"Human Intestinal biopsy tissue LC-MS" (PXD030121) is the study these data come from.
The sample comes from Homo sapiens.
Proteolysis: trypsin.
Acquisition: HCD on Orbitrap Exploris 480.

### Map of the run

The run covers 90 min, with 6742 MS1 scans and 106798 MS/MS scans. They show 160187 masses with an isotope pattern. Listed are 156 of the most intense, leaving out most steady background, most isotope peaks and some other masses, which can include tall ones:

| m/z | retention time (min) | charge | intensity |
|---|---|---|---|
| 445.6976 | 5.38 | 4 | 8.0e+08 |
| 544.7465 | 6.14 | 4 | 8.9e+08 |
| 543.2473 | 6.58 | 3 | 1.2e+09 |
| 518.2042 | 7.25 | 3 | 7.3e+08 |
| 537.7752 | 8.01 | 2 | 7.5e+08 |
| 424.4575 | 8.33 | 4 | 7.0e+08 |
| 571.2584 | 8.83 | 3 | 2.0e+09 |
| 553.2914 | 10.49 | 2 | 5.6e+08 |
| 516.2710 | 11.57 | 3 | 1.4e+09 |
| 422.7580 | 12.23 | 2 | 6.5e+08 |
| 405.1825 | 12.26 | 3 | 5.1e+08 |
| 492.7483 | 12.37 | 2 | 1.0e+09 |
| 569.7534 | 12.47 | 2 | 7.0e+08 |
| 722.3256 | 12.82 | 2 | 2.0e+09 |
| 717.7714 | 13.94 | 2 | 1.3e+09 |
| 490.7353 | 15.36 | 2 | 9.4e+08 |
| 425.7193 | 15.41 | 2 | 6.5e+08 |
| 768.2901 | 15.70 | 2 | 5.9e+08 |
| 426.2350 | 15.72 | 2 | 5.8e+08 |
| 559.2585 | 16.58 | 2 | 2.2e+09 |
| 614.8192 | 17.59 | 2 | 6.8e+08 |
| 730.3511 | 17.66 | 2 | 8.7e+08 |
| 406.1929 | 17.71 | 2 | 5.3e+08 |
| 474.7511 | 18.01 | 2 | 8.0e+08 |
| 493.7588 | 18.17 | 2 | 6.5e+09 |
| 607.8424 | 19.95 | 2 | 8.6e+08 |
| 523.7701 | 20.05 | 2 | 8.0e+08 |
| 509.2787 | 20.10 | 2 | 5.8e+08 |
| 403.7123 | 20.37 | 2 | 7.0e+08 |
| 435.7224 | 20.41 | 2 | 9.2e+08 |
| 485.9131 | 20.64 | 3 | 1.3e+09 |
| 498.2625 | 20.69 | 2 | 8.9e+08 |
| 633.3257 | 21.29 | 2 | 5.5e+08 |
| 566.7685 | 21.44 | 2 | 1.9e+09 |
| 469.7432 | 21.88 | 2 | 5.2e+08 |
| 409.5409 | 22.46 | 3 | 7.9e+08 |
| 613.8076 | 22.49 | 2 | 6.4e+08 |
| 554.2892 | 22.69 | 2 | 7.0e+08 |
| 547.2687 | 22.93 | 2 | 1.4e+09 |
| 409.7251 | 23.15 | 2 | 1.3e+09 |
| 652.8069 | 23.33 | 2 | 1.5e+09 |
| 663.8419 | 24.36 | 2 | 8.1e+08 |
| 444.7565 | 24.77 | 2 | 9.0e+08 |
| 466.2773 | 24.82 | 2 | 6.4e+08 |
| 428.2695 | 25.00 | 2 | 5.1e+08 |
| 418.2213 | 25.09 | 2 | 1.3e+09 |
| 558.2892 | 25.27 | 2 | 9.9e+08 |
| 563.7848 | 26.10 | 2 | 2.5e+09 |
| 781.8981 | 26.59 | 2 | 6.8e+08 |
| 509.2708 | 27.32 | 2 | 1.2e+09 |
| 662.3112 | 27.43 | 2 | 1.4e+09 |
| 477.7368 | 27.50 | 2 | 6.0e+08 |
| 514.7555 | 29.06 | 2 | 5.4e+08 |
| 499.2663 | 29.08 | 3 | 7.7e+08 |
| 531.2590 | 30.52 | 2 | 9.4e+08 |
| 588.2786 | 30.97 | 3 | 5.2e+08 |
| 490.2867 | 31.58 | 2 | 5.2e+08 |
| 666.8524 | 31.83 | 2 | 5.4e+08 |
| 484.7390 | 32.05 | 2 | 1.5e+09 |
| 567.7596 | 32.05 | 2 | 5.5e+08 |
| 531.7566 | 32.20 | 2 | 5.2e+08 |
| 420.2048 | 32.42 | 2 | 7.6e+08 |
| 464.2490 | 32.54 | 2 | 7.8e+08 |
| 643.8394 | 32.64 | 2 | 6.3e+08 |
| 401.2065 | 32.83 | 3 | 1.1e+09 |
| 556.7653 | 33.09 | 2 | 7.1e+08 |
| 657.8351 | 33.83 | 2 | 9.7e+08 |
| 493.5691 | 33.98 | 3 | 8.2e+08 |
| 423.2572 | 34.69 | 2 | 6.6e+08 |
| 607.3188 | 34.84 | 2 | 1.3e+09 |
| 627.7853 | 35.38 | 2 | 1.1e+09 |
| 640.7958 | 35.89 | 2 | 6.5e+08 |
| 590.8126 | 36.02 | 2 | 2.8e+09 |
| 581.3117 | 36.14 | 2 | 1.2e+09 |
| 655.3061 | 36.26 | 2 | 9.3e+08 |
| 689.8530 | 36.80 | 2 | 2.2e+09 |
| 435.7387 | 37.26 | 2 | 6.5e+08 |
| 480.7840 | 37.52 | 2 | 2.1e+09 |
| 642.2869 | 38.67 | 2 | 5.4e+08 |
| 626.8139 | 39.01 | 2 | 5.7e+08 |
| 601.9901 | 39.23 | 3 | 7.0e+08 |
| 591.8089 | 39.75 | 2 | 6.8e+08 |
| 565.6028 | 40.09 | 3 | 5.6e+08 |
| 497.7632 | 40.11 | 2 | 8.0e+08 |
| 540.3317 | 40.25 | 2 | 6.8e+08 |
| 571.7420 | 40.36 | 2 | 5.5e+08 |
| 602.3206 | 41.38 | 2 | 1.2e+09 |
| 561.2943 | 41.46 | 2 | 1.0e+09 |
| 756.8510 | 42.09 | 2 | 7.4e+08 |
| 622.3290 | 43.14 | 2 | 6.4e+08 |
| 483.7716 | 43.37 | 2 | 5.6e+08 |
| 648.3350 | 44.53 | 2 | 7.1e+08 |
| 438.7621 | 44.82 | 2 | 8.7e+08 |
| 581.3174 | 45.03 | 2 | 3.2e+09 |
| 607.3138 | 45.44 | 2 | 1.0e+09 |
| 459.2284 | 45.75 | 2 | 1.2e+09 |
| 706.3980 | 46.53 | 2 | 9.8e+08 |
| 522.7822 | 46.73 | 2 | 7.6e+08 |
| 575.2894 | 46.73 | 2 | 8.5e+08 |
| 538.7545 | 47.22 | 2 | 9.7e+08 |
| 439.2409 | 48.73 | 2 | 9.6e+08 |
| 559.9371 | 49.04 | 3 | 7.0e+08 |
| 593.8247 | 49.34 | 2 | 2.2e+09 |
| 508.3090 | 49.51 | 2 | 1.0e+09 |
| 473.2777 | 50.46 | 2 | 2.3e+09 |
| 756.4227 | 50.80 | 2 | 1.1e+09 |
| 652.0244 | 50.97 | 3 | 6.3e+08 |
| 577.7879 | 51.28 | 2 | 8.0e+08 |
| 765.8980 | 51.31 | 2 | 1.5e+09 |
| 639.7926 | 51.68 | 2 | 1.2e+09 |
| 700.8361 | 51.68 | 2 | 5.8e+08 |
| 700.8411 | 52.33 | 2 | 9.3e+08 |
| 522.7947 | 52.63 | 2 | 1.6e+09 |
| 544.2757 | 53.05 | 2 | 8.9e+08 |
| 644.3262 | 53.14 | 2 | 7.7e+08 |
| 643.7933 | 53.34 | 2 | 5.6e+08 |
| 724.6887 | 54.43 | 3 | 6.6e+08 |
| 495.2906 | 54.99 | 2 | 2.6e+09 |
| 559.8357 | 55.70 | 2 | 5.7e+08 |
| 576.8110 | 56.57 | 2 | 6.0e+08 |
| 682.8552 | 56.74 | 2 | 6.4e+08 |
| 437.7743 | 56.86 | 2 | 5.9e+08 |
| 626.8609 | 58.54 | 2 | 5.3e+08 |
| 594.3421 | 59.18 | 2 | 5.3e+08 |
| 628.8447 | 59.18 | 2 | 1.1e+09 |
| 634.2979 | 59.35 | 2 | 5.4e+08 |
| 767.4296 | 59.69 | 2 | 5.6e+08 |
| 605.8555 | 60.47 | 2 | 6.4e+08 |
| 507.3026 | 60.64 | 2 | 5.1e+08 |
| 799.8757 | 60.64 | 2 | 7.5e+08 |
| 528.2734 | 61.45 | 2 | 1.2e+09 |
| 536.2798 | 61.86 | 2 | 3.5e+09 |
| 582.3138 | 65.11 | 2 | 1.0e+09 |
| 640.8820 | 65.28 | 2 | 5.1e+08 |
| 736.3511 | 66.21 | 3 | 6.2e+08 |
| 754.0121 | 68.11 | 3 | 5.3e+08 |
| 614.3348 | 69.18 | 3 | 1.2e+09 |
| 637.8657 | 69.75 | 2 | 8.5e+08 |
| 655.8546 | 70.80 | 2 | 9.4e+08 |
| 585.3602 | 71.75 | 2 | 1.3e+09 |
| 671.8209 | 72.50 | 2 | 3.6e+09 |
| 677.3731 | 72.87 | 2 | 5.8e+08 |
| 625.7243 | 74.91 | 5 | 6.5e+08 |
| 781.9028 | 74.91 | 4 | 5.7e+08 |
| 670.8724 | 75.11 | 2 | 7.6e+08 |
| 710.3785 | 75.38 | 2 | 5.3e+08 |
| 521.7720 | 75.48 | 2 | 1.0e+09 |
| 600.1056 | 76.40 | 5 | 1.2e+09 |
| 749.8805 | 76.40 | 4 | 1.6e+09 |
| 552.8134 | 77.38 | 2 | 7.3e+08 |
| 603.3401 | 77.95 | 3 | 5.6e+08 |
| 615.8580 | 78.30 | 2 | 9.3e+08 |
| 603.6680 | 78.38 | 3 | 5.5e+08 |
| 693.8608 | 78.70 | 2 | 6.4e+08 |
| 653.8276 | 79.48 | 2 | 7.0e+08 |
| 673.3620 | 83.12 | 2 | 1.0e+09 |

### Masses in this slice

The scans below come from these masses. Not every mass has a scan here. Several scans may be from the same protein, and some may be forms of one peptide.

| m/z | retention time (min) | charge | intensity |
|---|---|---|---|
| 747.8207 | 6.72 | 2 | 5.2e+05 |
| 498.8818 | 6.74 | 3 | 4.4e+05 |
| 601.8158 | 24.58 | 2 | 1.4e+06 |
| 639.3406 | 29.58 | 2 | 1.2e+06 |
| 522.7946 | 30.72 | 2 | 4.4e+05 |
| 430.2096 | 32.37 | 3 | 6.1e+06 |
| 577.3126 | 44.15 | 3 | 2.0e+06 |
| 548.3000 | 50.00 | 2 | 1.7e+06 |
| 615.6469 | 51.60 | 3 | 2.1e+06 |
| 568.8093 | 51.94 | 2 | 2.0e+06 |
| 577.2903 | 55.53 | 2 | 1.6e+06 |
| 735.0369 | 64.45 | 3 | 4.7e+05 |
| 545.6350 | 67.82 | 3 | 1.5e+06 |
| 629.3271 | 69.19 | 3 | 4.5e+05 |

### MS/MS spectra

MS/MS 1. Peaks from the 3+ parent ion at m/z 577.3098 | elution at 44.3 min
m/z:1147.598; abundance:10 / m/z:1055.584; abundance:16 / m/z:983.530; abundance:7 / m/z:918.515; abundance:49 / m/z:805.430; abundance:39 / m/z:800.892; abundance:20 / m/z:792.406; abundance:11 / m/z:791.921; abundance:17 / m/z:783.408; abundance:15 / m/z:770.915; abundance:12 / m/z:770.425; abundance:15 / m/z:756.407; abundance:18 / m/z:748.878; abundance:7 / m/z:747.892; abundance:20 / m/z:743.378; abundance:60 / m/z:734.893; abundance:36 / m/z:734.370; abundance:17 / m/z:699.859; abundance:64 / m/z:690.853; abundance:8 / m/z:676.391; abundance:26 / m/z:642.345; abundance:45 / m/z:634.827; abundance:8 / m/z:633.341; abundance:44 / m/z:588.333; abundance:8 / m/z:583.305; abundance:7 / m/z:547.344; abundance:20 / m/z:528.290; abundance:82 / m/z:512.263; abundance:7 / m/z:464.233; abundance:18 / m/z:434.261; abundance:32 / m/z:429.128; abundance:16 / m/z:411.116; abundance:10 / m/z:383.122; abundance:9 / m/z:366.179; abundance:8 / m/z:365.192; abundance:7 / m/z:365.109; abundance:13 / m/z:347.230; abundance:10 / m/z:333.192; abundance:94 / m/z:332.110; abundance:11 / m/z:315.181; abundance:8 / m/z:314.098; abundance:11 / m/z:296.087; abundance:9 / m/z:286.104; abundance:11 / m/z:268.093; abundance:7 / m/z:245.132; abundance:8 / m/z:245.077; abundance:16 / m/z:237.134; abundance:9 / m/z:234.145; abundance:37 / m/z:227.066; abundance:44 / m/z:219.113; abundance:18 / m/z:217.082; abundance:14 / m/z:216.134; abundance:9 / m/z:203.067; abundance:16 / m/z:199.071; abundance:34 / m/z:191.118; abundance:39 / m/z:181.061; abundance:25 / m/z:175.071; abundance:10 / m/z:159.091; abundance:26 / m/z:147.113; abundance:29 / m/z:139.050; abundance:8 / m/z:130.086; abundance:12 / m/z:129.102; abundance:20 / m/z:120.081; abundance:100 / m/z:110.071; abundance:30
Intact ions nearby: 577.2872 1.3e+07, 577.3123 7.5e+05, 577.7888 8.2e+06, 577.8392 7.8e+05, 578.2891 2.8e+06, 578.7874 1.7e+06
Marked peaks:
147.11  y1 +K
245.13  y5^2+
588.33  y6 +V
1147.60  y11
756.41  y15^2+
791.92  y16^2+ +A
219.11  b2 +FA
583.31  b6
792.41  b16^2+
129.10  y1-H2O
130.09  y1-NH3
983.53  y10-NH3
747.89  y15-NH3^2+
783.41  b16-H2O^2+
191.12  a2
365.19  internal GGLH
110.07  imm H
120.08  imm F
Ranking:
#1 FAGGLHFSGPK(carb)VEGGVK: long shot, 35%
From: Neuroblast differentiation-associated protein AHNAK (AHNAK, Q09666), if the peptide is right

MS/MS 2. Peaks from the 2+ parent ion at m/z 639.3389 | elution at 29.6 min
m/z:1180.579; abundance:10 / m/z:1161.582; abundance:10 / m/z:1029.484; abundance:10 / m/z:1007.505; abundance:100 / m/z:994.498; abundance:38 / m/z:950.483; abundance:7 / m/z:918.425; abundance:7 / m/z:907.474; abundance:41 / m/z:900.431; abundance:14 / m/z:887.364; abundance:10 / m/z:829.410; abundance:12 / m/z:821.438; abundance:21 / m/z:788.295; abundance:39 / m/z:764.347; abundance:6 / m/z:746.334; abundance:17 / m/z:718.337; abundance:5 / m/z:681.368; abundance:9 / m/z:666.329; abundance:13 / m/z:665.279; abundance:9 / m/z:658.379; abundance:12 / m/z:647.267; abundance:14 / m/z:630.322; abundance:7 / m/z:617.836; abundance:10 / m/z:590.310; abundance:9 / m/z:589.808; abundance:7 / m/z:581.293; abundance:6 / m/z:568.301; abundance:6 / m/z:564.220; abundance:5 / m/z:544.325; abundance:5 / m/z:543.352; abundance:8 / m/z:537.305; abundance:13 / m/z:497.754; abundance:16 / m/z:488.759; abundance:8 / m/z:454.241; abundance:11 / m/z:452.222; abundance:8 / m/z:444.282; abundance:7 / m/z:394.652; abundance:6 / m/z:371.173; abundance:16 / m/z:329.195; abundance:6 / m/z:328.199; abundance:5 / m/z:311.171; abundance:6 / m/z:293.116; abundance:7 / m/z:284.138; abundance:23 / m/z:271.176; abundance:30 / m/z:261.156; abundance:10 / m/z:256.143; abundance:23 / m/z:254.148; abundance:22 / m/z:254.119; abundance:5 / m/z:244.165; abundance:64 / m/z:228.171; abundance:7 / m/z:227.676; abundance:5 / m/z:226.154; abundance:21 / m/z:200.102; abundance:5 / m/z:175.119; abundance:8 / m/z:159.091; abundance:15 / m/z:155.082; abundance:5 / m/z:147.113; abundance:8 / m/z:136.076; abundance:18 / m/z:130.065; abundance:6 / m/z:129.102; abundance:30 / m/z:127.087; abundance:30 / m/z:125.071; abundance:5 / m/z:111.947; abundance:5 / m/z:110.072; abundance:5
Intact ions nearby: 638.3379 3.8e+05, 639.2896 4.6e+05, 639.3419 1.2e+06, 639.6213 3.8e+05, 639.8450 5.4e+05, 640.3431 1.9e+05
Marked peaks:
147.11  y1 +K
244.17  y2 +P
444.28  y4 +TV
543.35  y5 +V
658.38  y6 +D
821.44  y7 +Y
950.48  y8 +E
1007.51  y9 +G
589.81  y10^2+ +K(carb)
271.18  b2 +VK(carb)
328.20  b3 +G
129.10  y1-H2O
226.15  y2-H2O
1161.58  y10-NH3
581.29  y10-NH3^2+
254.15  b2-NH3
311.17  b3-NH3
918.43  b8-NH3
136.08  imm Y
590.31  y10^2+ 13C
Ranking:
#1 VK(carb)GEYDVTVPK: very likely, 90%
From: Neuroblast differentiation-associated protein AHNAK (AHNAK, Q09666)

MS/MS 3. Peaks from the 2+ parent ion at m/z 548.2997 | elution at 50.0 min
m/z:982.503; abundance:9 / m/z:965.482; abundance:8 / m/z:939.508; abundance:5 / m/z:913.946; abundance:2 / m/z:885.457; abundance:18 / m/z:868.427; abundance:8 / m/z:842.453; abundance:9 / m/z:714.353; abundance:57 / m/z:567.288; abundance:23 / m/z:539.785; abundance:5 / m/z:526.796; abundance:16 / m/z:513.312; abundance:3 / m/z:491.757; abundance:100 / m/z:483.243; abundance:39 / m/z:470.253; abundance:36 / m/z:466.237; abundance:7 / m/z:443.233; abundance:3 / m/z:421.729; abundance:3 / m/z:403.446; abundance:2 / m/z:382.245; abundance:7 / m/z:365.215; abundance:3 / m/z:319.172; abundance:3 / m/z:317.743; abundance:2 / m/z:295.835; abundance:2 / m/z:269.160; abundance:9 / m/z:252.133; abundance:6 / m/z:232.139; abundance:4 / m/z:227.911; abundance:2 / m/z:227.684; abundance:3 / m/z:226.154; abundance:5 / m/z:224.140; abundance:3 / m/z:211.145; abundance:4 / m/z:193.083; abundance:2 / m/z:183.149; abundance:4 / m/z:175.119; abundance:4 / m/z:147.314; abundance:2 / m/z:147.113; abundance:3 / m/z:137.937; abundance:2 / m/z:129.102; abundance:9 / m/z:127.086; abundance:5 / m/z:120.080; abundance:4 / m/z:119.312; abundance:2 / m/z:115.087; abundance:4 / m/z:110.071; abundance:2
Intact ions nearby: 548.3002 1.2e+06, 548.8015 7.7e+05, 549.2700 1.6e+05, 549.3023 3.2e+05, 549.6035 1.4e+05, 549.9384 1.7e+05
Marked peaks:
175.12  y1 +R
232.14  y2 +G
319.17  y3 +S
466.24  y4 +F
567.29  y5 +T
714.35  y6 +F
885.46  y7 +K(carb)
443.23  y7^2+
982.50  y8 +P
491.76  y8^2+
211.15  b2 +IP
382.25  b3 +K(carb)
868.43  y7-NH3
965.48  y8-NH3
483.24  y8-NH3^2+
365.22  b3-NH3
183.15  a2
539.79  precursor-NH3^2+
269.16  internal PK(carb)
120.08  imm F
Ranking:
#1 IPK(carb)FTFSGR: very likely, 90%
From: Neuroblast differentiation-associated protein AHNAK (AHNAK, Q09666)

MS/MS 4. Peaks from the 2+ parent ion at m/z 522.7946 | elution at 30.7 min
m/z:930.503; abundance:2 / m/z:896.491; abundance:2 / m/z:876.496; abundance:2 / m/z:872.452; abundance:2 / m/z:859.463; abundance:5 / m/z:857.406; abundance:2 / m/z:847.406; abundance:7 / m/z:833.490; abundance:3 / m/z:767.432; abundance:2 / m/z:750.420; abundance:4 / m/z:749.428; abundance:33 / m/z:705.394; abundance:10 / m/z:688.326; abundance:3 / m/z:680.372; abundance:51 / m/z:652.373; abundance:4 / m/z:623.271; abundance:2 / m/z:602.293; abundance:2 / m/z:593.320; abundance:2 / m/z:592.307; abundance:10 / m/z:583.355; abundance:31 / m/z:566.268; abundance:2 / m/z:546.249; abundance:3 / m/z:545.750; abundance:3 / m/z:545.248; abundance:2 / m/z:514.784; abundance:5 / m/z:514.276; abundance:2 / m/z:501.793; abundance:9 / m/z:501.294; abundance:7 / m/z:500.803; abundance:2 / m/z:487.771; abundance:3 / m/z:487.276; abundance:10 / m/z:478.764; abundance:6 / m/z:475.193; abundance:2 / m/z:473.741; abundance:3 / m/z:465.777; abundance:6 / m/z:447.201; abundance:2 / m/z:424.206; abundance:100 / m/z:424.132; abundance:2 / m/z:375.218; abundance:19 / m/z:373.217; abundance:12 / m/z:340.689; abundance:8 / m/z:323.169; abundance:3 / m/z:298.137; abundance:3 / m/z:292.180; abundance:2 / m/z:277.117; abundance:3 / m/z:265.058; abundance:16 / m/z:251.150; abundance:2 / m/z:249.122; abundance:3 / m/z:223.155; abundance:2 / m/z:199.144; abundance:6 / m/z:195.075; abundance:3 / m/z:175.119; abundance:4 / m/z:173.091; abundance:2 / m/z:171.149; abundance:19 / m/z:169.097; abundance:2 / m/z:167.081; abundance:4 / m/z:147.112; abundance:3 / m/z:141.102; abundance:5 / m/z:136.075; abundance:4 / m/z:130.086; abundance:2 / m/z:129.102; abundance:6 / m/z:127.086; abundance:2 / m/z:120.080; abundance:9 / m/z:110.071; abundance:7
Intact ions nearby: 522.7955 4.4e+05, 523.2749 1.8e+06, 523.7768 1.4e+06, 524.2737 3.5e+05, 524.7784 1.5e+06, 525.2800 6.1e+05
Marked peaks:
147.11  y1 +K
592.31  y6
705.39  y7 +I
876.50  y8 +K(carb)
487.28  y9^2+ +P
169.10  b2 +AP
129.10  y1-H2O
130.09  y1-NH3
859.46  y8-NH3
478.76  y9-NH3^2+
323.17  b3-NH3
141.10  a2
514.28  precursor-NH3^2+
120.08  imm F
Ranking:
#1 APK(carb)IGFSGPK: toss-up, 40%
From: Neuroblast differentiation-associated protein AHNAK (AHNAK, Q09666), if the peptide is right

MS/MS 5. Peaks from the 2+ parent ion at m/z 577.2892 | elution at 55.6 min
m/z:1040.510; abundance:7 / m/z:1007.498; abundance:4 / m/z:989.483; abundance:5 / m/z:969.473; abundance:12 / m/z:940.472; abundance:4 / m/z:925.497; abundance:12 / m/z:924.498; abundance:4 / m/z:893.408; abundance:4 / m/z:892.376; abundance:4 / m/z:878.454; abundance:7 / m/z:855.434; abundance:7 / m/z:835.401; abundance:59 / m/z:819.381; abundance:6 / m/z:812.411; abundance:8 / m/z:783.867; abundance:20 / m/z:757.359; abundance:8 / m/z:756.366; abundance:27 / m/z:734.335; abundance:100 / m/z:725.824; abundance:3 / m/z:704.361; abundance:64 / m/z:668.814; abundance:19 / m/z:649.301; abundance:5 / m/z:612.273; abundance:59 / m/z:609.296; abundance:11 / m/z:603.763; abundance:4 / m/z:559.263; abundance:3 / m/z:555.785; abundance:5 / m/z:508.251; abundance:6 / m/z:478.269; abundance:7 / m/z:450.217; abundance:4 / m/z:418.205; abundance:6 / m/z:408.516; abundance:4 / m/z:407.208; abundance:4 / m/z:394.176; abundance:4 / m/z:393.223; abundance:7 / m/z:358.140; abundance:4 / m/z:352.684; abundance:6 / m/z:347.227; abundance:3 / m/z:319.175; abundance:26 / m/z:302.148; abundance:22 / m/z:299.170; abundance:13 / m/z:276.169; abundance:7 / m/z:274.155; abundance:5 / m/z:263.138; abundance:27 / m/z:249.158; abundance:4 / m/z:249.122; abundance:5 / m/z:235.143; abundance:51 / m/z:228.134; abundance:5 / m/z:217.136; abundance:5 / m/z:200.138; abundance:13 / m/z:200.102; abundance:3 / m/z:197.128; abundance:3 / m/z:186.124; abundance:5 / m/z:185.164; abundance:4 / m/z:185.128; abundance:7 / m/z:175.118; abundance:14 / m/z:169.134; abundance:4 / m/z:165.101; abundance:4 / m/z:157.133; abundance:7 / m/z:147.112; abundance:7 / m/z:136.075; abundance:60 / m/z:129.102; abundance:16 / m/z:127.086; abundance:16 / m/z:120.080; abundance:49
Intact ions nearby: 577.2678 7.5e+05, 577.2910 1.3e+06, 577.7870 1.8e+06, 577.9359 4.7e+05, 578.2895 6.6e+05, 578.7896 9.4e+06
Marked peaks:
147.11  y1 +K
347.23  y3 +SI
478.27  y4 +M
704.36  y6 +PE
352.68  y6^2+
835.40  y7 +M
418.21  y7^2+
319.18  b2 +FK(carb)
450.22  b3 +M
129.10  y1-H2O
989.48  y8-NH3
302.15  b2-NH3
358.14  internal MPE
120.08  imm F
Ranking:
#1 FK(carb)MPEMSIK: very likely, 90%
From: Neuroblast differentiation-associated protein AHNAK (AHNAK, Q09666)

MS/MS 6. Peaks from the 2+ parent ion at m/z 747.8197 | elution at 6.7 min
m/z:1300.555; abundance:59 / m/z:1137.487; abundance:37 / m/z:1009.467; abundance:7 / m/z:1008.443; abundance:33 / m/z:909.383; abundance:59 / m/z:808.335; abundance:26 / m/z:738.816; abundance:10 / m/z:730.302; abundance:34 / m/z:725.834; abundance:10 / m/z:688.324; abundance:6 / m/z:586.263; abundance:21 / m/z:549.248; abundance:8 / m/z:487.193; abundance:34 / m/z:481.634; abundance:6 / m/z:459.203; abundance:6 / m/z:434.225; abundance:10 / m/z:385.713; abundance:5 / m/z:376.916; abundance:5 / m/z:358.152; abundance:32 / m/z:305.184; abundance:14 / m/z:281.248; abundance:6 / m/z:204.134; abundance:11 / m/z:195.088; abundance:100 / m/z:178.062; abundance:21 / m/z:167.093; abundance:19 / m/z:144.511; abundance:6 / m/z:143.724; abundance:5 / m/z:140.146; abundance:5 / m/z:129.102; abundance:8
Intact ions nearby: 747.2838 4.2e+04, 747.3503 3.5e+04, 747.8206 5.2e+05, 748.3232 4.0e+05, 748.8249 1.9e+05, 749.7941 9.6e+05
Marked peaks:
204.13  y2 +GK
305.18  y3 +T
434.23  y4 +E
549.25  y5 +D
808.34  y8 +GSD
909.38  y9 +T
1008.44  y10 +V
1137.49  y11 +E
1300.56  y12 +Y
195.09  b2 +GH
358.15  b3 +Y
487.19  b4 +E
586.26  b5 +V
129.10  y1-H2O
167.09  a2
738.82  precursor-H2O^2+
Ranking:
#1 GHYEVTGSDDETGK: near certain, 99%
From: Neuroblast differentiation-associated protein AHNAK (AHNAK, Q09666)

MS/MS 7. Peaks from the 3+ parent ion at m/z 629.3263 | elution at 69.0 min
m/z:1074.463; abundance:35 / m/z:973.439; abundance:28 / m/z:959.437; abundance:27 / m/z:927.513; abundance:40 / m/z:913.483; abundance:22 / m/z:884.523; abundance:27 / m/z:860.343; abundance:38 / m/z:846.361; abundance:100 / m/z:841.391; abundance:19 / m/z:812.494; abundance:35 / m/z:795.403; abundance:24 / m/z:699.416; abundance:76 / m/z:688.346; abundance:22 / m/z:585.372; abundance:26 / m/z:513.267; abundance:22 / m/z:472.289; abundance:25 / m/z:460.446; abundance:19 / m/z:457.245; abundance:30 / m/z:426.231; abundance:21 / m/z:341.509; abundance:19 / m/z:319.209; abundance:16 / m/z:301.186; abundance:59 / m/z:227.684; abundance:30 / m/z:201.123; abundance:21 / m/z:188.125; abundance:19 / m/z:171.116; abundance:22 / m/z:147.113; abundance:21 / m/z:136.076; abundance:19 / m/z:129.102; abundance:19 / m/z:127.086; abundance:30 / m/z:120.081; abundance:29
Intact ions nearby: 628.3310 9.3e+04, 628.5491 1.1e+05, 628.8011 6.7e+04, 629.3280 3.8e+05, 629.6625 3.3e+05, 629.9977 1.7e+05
Marked peaks:
147.11  y1 +K
301.19  y3 +GP
472.29  y4 +K(carb)
585.37  y5 +L
699.42  y6 +N
812.49  y7 +L
927.51  y8 +D
426.23  b4
513.27  b5 +S
846.36  b8 +MSD
959.44  b9 +I
1074.46  b10 +D
129.10  y1-H2O
201.12  internal IS
Ranking:
#1 SPQISMSDIDLNLK(carb)GPK: very likely, 90%
From: Neuroblast differentiation-associated protein AHNAK (AHNAK, Q09666)

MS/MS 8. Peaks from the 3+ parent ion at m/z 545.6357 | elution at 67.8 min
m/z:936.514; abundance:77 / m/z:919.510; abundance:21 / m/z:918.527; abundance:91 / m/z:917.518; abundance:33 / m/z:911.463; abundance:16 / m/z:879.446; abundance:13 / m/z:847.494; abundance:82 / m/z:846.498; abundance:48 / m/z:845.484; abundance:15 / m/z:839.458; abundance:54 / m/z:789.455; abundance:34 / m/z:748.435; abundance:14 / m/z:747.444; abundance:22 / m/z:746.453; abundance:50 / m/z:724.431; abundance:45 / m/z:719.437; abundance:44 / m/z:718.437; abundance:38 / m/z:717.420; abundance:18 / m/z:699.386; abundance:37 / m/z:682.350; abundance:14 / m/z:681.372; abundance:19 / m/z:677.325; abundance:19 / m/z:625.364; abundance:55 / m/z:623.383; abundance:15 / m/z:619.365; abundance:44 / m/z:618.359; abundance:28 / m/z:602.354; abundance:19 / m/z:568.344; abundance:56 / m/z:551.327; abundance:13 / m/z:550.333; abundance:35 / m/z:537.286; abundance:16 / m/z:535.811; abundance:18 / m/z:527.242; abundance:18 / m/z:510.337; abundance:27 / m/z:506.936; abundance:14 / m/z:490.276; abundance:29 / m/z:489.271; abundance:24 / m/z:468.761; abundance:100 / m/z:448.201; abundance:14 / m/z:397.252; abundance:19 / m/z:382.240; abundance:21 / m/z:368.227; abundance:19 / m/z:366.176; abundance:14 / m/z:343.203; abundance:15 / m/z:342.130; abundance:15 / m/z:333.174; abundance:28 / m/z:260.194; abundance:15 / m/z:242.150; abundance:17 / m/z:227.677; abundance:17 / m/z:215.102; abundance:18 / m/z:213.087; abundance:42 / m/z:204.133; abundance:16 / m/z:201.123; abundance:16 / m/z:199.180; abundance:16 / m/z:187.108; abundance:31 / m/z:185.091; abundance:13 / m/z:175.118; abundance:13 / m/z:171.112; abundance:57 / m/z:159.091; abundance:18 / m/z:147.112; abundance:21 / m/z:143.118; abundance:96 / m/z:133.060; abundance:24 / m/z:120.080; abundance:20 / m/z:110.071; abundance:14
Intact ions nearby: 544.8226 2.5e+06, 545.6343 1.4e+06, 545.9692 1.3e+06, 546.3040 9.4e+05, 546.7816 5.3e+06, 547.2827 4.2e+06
Marked peaks:
147.11  y1 +K
260.19  y2 +L
397.25  y3 +H
510.34  y4 +L
625.36  y5 +D
724.43  y6 +V
839.46  y7 +D
936.51  y8 +P
468.76  y8^2+
368.23  b3 +(carb)-VPK
568.34  b5 +IS
699.39  b6 +M
911.46  b8 +PD
550.33  b5-H2O
551.33  b5-NH3
681.37  b6-H2O
682.35  b6-NH3
366.18  internal DLH
677.33  internal PDVDLH
110.07  imm H
Ranking:
#1 (carb)-VPKISMPDVDLHLK: likely, 80%
From: Neuroblast differentiation-associated protein AHNAK (AHNAK, Q09666), if the peptide is right

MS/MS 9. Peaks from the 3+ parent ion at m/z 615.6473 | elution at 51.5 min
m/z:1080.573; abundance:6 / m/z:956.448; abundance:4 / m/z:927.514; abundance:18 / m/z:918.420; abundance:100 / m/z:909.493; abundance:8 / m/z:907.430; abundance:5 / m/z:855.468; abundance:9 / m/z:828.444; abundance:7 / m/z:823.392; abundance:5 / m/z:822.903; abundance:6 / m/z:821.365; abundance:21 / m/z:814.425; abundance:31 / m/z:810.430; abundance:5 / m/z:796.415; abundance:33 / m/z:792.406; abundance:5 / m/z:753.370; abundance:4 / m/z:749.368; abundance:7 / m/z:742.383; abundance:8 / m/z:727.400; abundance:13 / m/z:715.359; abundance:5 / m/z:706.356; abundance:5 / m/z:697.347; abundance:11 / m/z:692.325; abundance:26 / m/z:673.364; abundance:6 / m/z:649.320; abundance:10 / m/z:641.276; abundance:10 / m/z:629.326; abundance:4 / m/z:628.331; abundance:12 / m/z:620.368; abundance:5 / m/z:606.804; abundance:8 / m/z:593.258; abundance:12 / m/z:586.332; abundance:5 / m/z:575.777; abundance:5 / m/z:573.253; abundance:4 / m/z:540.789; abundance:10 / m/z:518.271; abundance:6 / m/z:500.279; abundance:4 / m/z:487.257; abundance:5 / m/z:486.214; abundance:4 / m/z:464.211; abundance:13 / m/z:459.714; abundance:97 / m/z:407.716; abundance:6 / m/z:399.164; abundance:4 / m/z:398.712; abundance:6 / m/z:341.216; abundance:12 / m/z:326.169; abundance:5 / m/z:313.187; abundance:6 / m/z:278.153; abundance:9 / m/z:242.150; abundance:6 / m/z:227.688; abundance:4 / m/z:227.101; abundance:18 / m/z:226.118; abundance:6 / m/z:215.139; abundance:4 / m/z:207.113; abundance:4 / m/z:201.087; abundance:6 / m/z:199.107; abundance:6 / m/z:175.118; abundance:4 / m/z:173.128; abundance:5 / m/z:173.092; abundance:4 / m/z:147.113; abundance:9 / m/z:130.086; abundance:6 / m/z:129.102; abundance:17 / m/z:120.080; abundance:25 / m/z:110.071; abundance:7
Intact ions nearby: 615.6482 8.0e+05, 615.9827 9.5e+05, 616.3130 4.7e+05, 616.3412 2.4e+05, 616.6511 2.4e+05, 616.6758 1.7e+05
Marked peaks:
147.11  y1 +K
278.15  y2 +M
464.21  y4 +GE
593.26  y5 +E
692.33  y6 +V
821.37  y7 +E
918.42  y8 +P
459.71  y8^2+
628.33  b6
727.40  b7 +V
814.43  b8 +S
407.72  b8^2+
927.51  b9 +L
129.10  y1-H2O
130.09  y1-NH3
199.11  b4-NH3^2+
796.42  b8-H2O
398.71  b8-H2O^2+
909.49  b9-H2O
227.10  internal PE
326.17  internal PEV
641.28  internal PEVEGE
Ranking:
#1 LKGDVDVSLPEVEGEMK: near certain, 99%
From: Neuroblast differentiation-associated protein AHNAK (AHNAK, Q09666)

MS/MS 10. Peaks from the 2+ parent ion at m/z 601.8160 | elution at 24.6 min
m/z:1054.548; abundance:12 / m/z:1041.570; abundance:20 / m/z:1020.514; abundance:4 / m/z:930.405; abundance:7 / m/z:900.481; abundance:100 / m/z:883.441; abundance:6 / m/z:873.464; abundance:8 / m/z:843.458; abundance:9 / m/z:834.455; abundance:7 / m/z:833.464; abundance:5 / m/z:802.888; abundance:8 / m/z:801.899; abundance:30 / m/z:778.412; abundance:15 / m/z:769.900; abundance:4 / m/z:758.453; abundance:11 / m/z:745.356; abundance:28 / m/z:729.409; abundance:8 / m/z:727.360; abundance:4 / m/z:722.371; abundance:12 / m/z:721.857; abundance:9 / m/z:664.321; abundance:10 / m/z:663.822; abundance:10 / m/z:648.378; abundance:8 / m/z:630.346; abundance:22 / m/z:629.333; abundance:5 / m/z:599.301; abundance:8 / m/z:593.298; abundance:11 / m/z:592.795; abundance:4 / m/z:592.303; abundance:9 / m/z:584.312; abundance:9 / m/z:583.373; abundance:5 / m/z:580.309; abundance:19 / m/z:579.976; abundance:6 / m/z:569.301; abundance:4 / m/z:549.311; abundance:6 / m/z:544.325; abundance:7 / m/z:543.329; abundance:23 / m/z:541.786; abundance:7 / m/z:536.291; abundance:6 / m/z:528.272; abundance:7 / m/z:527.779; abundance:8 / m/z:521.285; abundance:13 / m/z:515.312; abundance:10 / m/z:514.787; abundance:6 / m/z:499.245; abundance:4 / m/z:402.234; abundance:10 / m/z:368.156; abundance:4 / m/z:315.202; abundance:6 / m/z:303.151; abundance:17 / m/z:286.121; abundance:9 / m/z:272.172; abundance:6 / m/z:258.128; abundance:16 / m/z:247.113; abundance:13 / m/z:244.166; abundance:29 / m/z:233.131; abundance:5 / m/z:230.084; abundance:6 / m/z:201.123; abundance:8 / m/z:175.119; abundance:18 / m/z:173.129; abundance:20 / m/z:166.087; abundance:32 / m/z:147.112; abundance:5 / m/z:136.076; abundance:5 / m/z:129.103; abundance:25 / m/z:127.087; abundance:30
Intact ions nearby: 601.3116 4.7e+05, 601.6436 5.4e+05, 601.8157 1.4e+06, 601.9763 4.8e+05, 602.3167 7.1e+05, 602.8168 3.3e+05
Marked peaks:
147.11  y1 +K
244.17  y2 +P
315.20  y3 +A
402.23  y4 +S
515.31  y5 +I
630.35  y6 +D
729.41  y7 +V
843.46  y8 +N
900.48  y9 +G
536.29  y10^2+ +K(carb)
303.15  b2 +MK(carb)
129.10  y1-H2O
883.44  y9-NH3
1054.55  y10-NH3
527.78  y10-NH3^2+
286.12  b2-NH3
593.30  precursor-NH3^2+
Ranking:
#1 MK(carb)GNVDISAPK: very likely, 90%
From: Neuroblast differentiation-associated protein AHNAK (AHNAK, Q09666)

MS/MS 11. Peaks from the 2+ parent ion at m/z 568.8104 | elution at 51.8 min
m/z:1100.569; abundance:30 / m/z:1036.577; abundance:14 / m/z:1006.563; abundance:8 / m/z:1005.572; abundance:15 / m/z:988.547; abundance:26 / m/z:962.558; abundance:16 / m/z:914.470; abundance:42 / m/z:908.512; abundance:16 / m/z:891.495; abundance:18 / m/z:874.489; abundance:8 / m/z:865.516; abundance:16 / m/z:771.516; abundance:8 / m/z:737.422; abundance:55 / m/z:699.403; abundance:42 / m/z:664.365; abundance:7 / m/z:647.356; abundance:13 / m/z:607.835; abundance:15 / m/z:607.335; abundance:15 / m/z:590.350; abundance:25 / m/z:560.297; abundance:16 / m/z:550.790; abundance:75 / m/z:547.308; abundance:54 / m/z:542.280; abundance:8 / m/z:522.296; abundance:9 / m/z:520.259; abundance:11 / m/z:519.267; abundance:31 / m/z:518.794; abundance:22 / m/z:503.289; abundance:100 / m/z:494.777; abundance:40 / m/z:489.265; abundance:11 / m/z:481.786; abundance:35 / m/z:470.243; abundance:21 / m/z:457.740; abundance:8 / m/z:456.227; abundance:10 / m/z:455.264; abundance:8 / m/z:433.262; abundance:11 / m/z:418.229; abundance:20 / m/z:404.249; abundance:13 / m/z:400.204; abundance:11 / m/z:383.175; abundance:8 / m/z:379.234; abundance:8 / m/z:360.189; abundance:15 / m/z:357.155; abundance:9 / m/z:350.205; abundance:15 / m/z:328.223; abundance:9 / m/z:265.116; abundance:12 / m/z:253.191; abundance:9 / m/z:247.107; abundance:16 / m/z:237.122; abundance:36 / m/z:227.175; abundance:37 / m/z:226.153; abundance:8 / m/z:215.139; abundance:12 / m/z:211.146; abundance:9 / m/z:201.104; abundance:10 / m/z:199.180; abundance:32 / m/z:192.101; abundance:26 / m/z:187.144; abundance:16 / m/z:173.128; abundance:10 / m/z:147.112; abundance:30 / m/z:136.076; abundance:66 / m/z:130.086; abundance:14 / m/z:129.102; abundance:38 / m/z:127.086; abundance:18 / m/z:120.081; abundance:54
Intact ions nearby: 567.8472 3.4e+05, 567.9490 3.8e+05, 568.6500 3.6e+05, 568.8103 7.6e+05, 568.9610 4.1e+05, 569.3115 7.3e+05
Marked peaks:
147.11  y1 +K
404.25  y4 +SGL
590.35  y6 +SV
737.42  y7 +F
908.51  y8 +K(carb)
1005.57  y9 +P
503.29  y9^2+
400.20  b3 +MPK(carb)
129.10  y1-H2O
130.09  y1-NH3
891.50  y8-NH3
988.55  y9-NH3
494.78  y9-NH3^2+
383.18  b3-NH3
201.10  a2
560.30  precursor-NH3^2+
120.08  imm F
Ranking:
#1 MPK(carb)FSVSGLK: likely, 80%
#2 (carb)-MPKFSVSGLK: long shot, 5%
The fragments leave the site open.
From: Neuroblast differentiation-associated protein AHNAK (AHNAK, Q09666)

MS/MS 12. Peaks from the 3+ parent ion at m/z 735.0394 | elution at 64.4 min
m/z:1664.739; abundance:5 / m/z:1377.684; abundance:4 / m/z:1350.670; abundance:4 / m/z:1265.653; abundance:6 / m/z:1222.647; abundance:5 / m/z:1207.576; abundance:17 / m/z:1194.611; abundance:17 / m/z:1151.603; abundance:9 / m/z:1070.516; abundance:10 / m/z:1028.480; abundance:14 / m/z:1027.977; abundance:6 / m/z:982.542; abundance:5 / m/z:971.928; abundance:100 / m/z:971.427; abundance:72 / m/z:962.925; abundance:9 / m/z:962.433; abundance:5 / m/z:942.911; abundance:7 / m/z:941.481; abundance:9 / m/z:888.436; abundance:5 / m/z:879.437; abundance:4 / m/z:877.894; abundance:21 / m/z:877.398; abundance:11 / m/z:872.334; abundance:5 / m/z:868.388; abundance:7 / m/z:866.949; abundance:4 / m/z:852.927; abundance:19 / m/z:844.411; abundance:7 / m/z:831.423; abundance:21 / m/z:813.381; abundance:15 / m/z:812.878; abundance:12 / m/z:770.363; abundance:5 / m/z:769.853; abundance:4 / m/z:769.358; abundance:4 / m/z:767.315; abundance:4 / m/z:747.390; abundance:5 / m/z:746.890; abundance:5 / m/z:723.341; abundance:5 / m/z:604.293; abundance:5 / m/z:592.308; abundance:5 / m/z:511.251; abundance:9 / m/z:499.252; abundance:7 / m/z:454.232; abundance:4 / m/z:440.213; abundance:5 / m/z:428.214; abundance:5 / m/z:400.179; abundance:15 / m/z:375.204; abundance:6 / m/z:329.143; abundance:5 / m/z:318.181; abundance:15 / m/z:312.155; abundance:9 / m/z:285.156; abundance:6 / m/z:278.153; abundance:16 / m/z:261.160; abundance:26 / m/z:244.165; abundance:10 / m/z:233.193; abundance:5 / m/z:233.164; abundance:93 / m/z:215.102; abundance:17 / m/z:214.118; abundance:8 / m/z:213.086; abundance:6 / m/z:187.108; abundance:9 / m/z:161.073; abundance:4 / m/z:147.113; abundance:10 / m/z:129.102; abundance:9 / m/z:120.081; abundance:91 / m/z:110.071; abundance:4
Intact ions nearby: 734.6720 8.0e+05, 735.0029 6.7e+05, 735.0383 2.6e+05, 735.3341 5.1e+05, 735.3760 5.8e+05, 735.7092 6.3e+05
Marked peaks:
147.11  y1 +K
244.17  y2 +P
375.20  y3 +M
982.54  y7
1194.61  y9 +PD
1265.65  y10 +A
746.89  y12^2+ +VQ
852.93  y14^2+ +PD
888.44  y15^2+ +A
215.10  b2 +VD
428.21  b4 +VN
499.25  b5 +A
129.10  y1-H2O
844.41  y14-NH3^2+
879.44  y15-H2O^2+
187.11  a2
110.07  imm H
747.39  y12^2+ 13C
Ranking:
#1 VDVNAPDVQAPDWHLK(carb)MPK: very likely, 85%
From: Neuroblast differentiation-associated protein AHNAK (AHNAK, Q09666)

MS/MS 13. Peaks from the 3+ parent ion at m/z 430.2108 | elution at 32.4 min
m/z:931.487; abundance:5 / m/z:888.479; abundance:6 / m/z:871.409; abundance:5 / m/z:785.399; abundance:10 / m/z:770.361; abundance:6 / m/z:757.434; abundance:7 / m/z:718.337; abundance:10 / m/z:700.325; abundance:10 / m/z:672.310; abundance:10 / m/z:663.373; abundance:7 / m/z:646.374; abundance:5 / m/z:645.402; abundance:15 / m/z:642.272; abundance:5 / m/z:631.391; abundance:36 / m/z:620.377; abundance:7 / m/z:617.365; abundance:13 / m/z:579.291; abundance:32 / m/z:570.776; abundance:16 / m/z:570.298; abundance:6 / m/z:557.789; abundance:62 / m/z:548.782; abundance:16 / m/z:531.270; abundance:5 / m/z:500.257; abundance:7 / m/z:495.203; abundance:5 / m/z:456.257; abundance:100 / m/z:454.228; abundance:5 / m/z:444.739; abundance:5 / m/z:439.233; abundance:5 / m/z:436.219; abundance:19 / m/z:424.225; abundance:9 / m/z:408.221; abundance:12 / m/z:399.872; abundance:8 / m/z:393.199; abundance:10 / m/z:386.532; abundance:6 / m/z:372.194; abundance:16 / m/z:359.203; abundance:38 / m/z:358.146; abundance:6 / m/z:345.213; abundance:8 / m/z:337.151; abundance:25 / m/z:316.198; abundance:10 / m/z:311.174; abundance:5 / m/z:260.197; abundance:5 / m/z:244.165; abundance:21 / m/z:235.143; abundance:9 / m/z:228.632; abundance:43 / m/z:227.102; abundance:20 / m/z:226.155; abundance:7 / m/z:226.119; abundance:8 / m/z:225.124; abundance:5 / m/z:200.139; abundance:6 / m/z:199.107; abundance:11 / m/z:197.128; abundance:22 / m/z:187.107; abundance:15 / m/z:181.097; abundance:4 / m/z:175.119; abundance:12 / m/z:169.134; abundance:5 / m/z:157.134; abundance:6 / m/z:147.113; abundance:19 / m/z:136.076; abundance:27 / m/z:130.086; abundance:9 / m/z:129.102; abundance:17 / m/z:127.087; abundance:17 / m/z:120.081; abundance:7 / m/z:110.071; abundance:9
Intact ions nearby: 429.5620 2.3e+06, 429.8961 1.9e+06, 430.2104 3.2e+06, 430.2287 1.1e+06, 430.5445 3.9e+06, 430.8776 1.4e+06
Marked peaks: none made
Ranking: unassigned

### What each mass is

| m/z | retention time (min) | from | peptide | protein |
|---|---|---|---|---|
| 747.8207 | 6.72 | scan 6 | GHYEVTGSDDETGK | AHNAK |
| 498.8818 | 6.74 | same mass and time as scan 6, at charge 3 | GHYEVTGSDDETGK | AHNAK |
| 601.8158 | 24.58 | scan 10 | MK(carb)GNVDISAPK | AHNAK |
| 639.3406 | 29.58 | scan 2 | VK(carb)GEYDVTVPK | AHNAK |
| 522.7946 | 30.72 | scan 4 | APK(carb)IGFSGPK (only a guess) | AHNAK, if the peptide is right |
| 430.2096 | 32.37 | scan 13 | unknown | - |
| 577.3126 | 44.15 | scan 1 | FAGGLHFSGPK(carb)VEGGVK (only a guess) | AHNAK, if the peptide is right |
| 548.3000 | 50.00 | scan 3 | IPK(carb)FTFSGR | AHNAK |
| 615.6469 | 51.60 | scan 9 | LKGDVDVSLPEVEGEMK | AHNAK |
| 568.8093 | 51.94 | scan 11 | MPK(carb)FSVSGLK (site uncertain) | AHNAK |
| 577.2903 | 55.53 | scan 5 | FK(carb)MPEMSIK | AHNAK |
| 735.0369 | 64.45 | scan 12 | VDVNAPDVQAPDWHLK(carb)MPK | AHNAK |
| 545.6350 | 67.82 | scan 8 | (carb)-VPKISMPDVDLHLK (uncertain) | AHNAK, if the peptide is right |
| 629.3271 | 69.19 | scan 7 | SPQISMSDIDLNLK(carb)GPK | AHNAK |

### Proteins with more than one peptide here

- Scans 2, 3, 5, 6, 7, 9, 10, 11 and 12: 9 peptides of Neuroblast differentiation-associated protein AHNAK (AHNAK, Q09666). These scans cover residues 711-721, 1081-1091, 1337-1353, 1439-1447, 2494-2512, 3479-3488, 4516-4532, 5663-5671 and 5834-5847 of its 5890 residues. Scans 1, 4 and 8 may belong here too.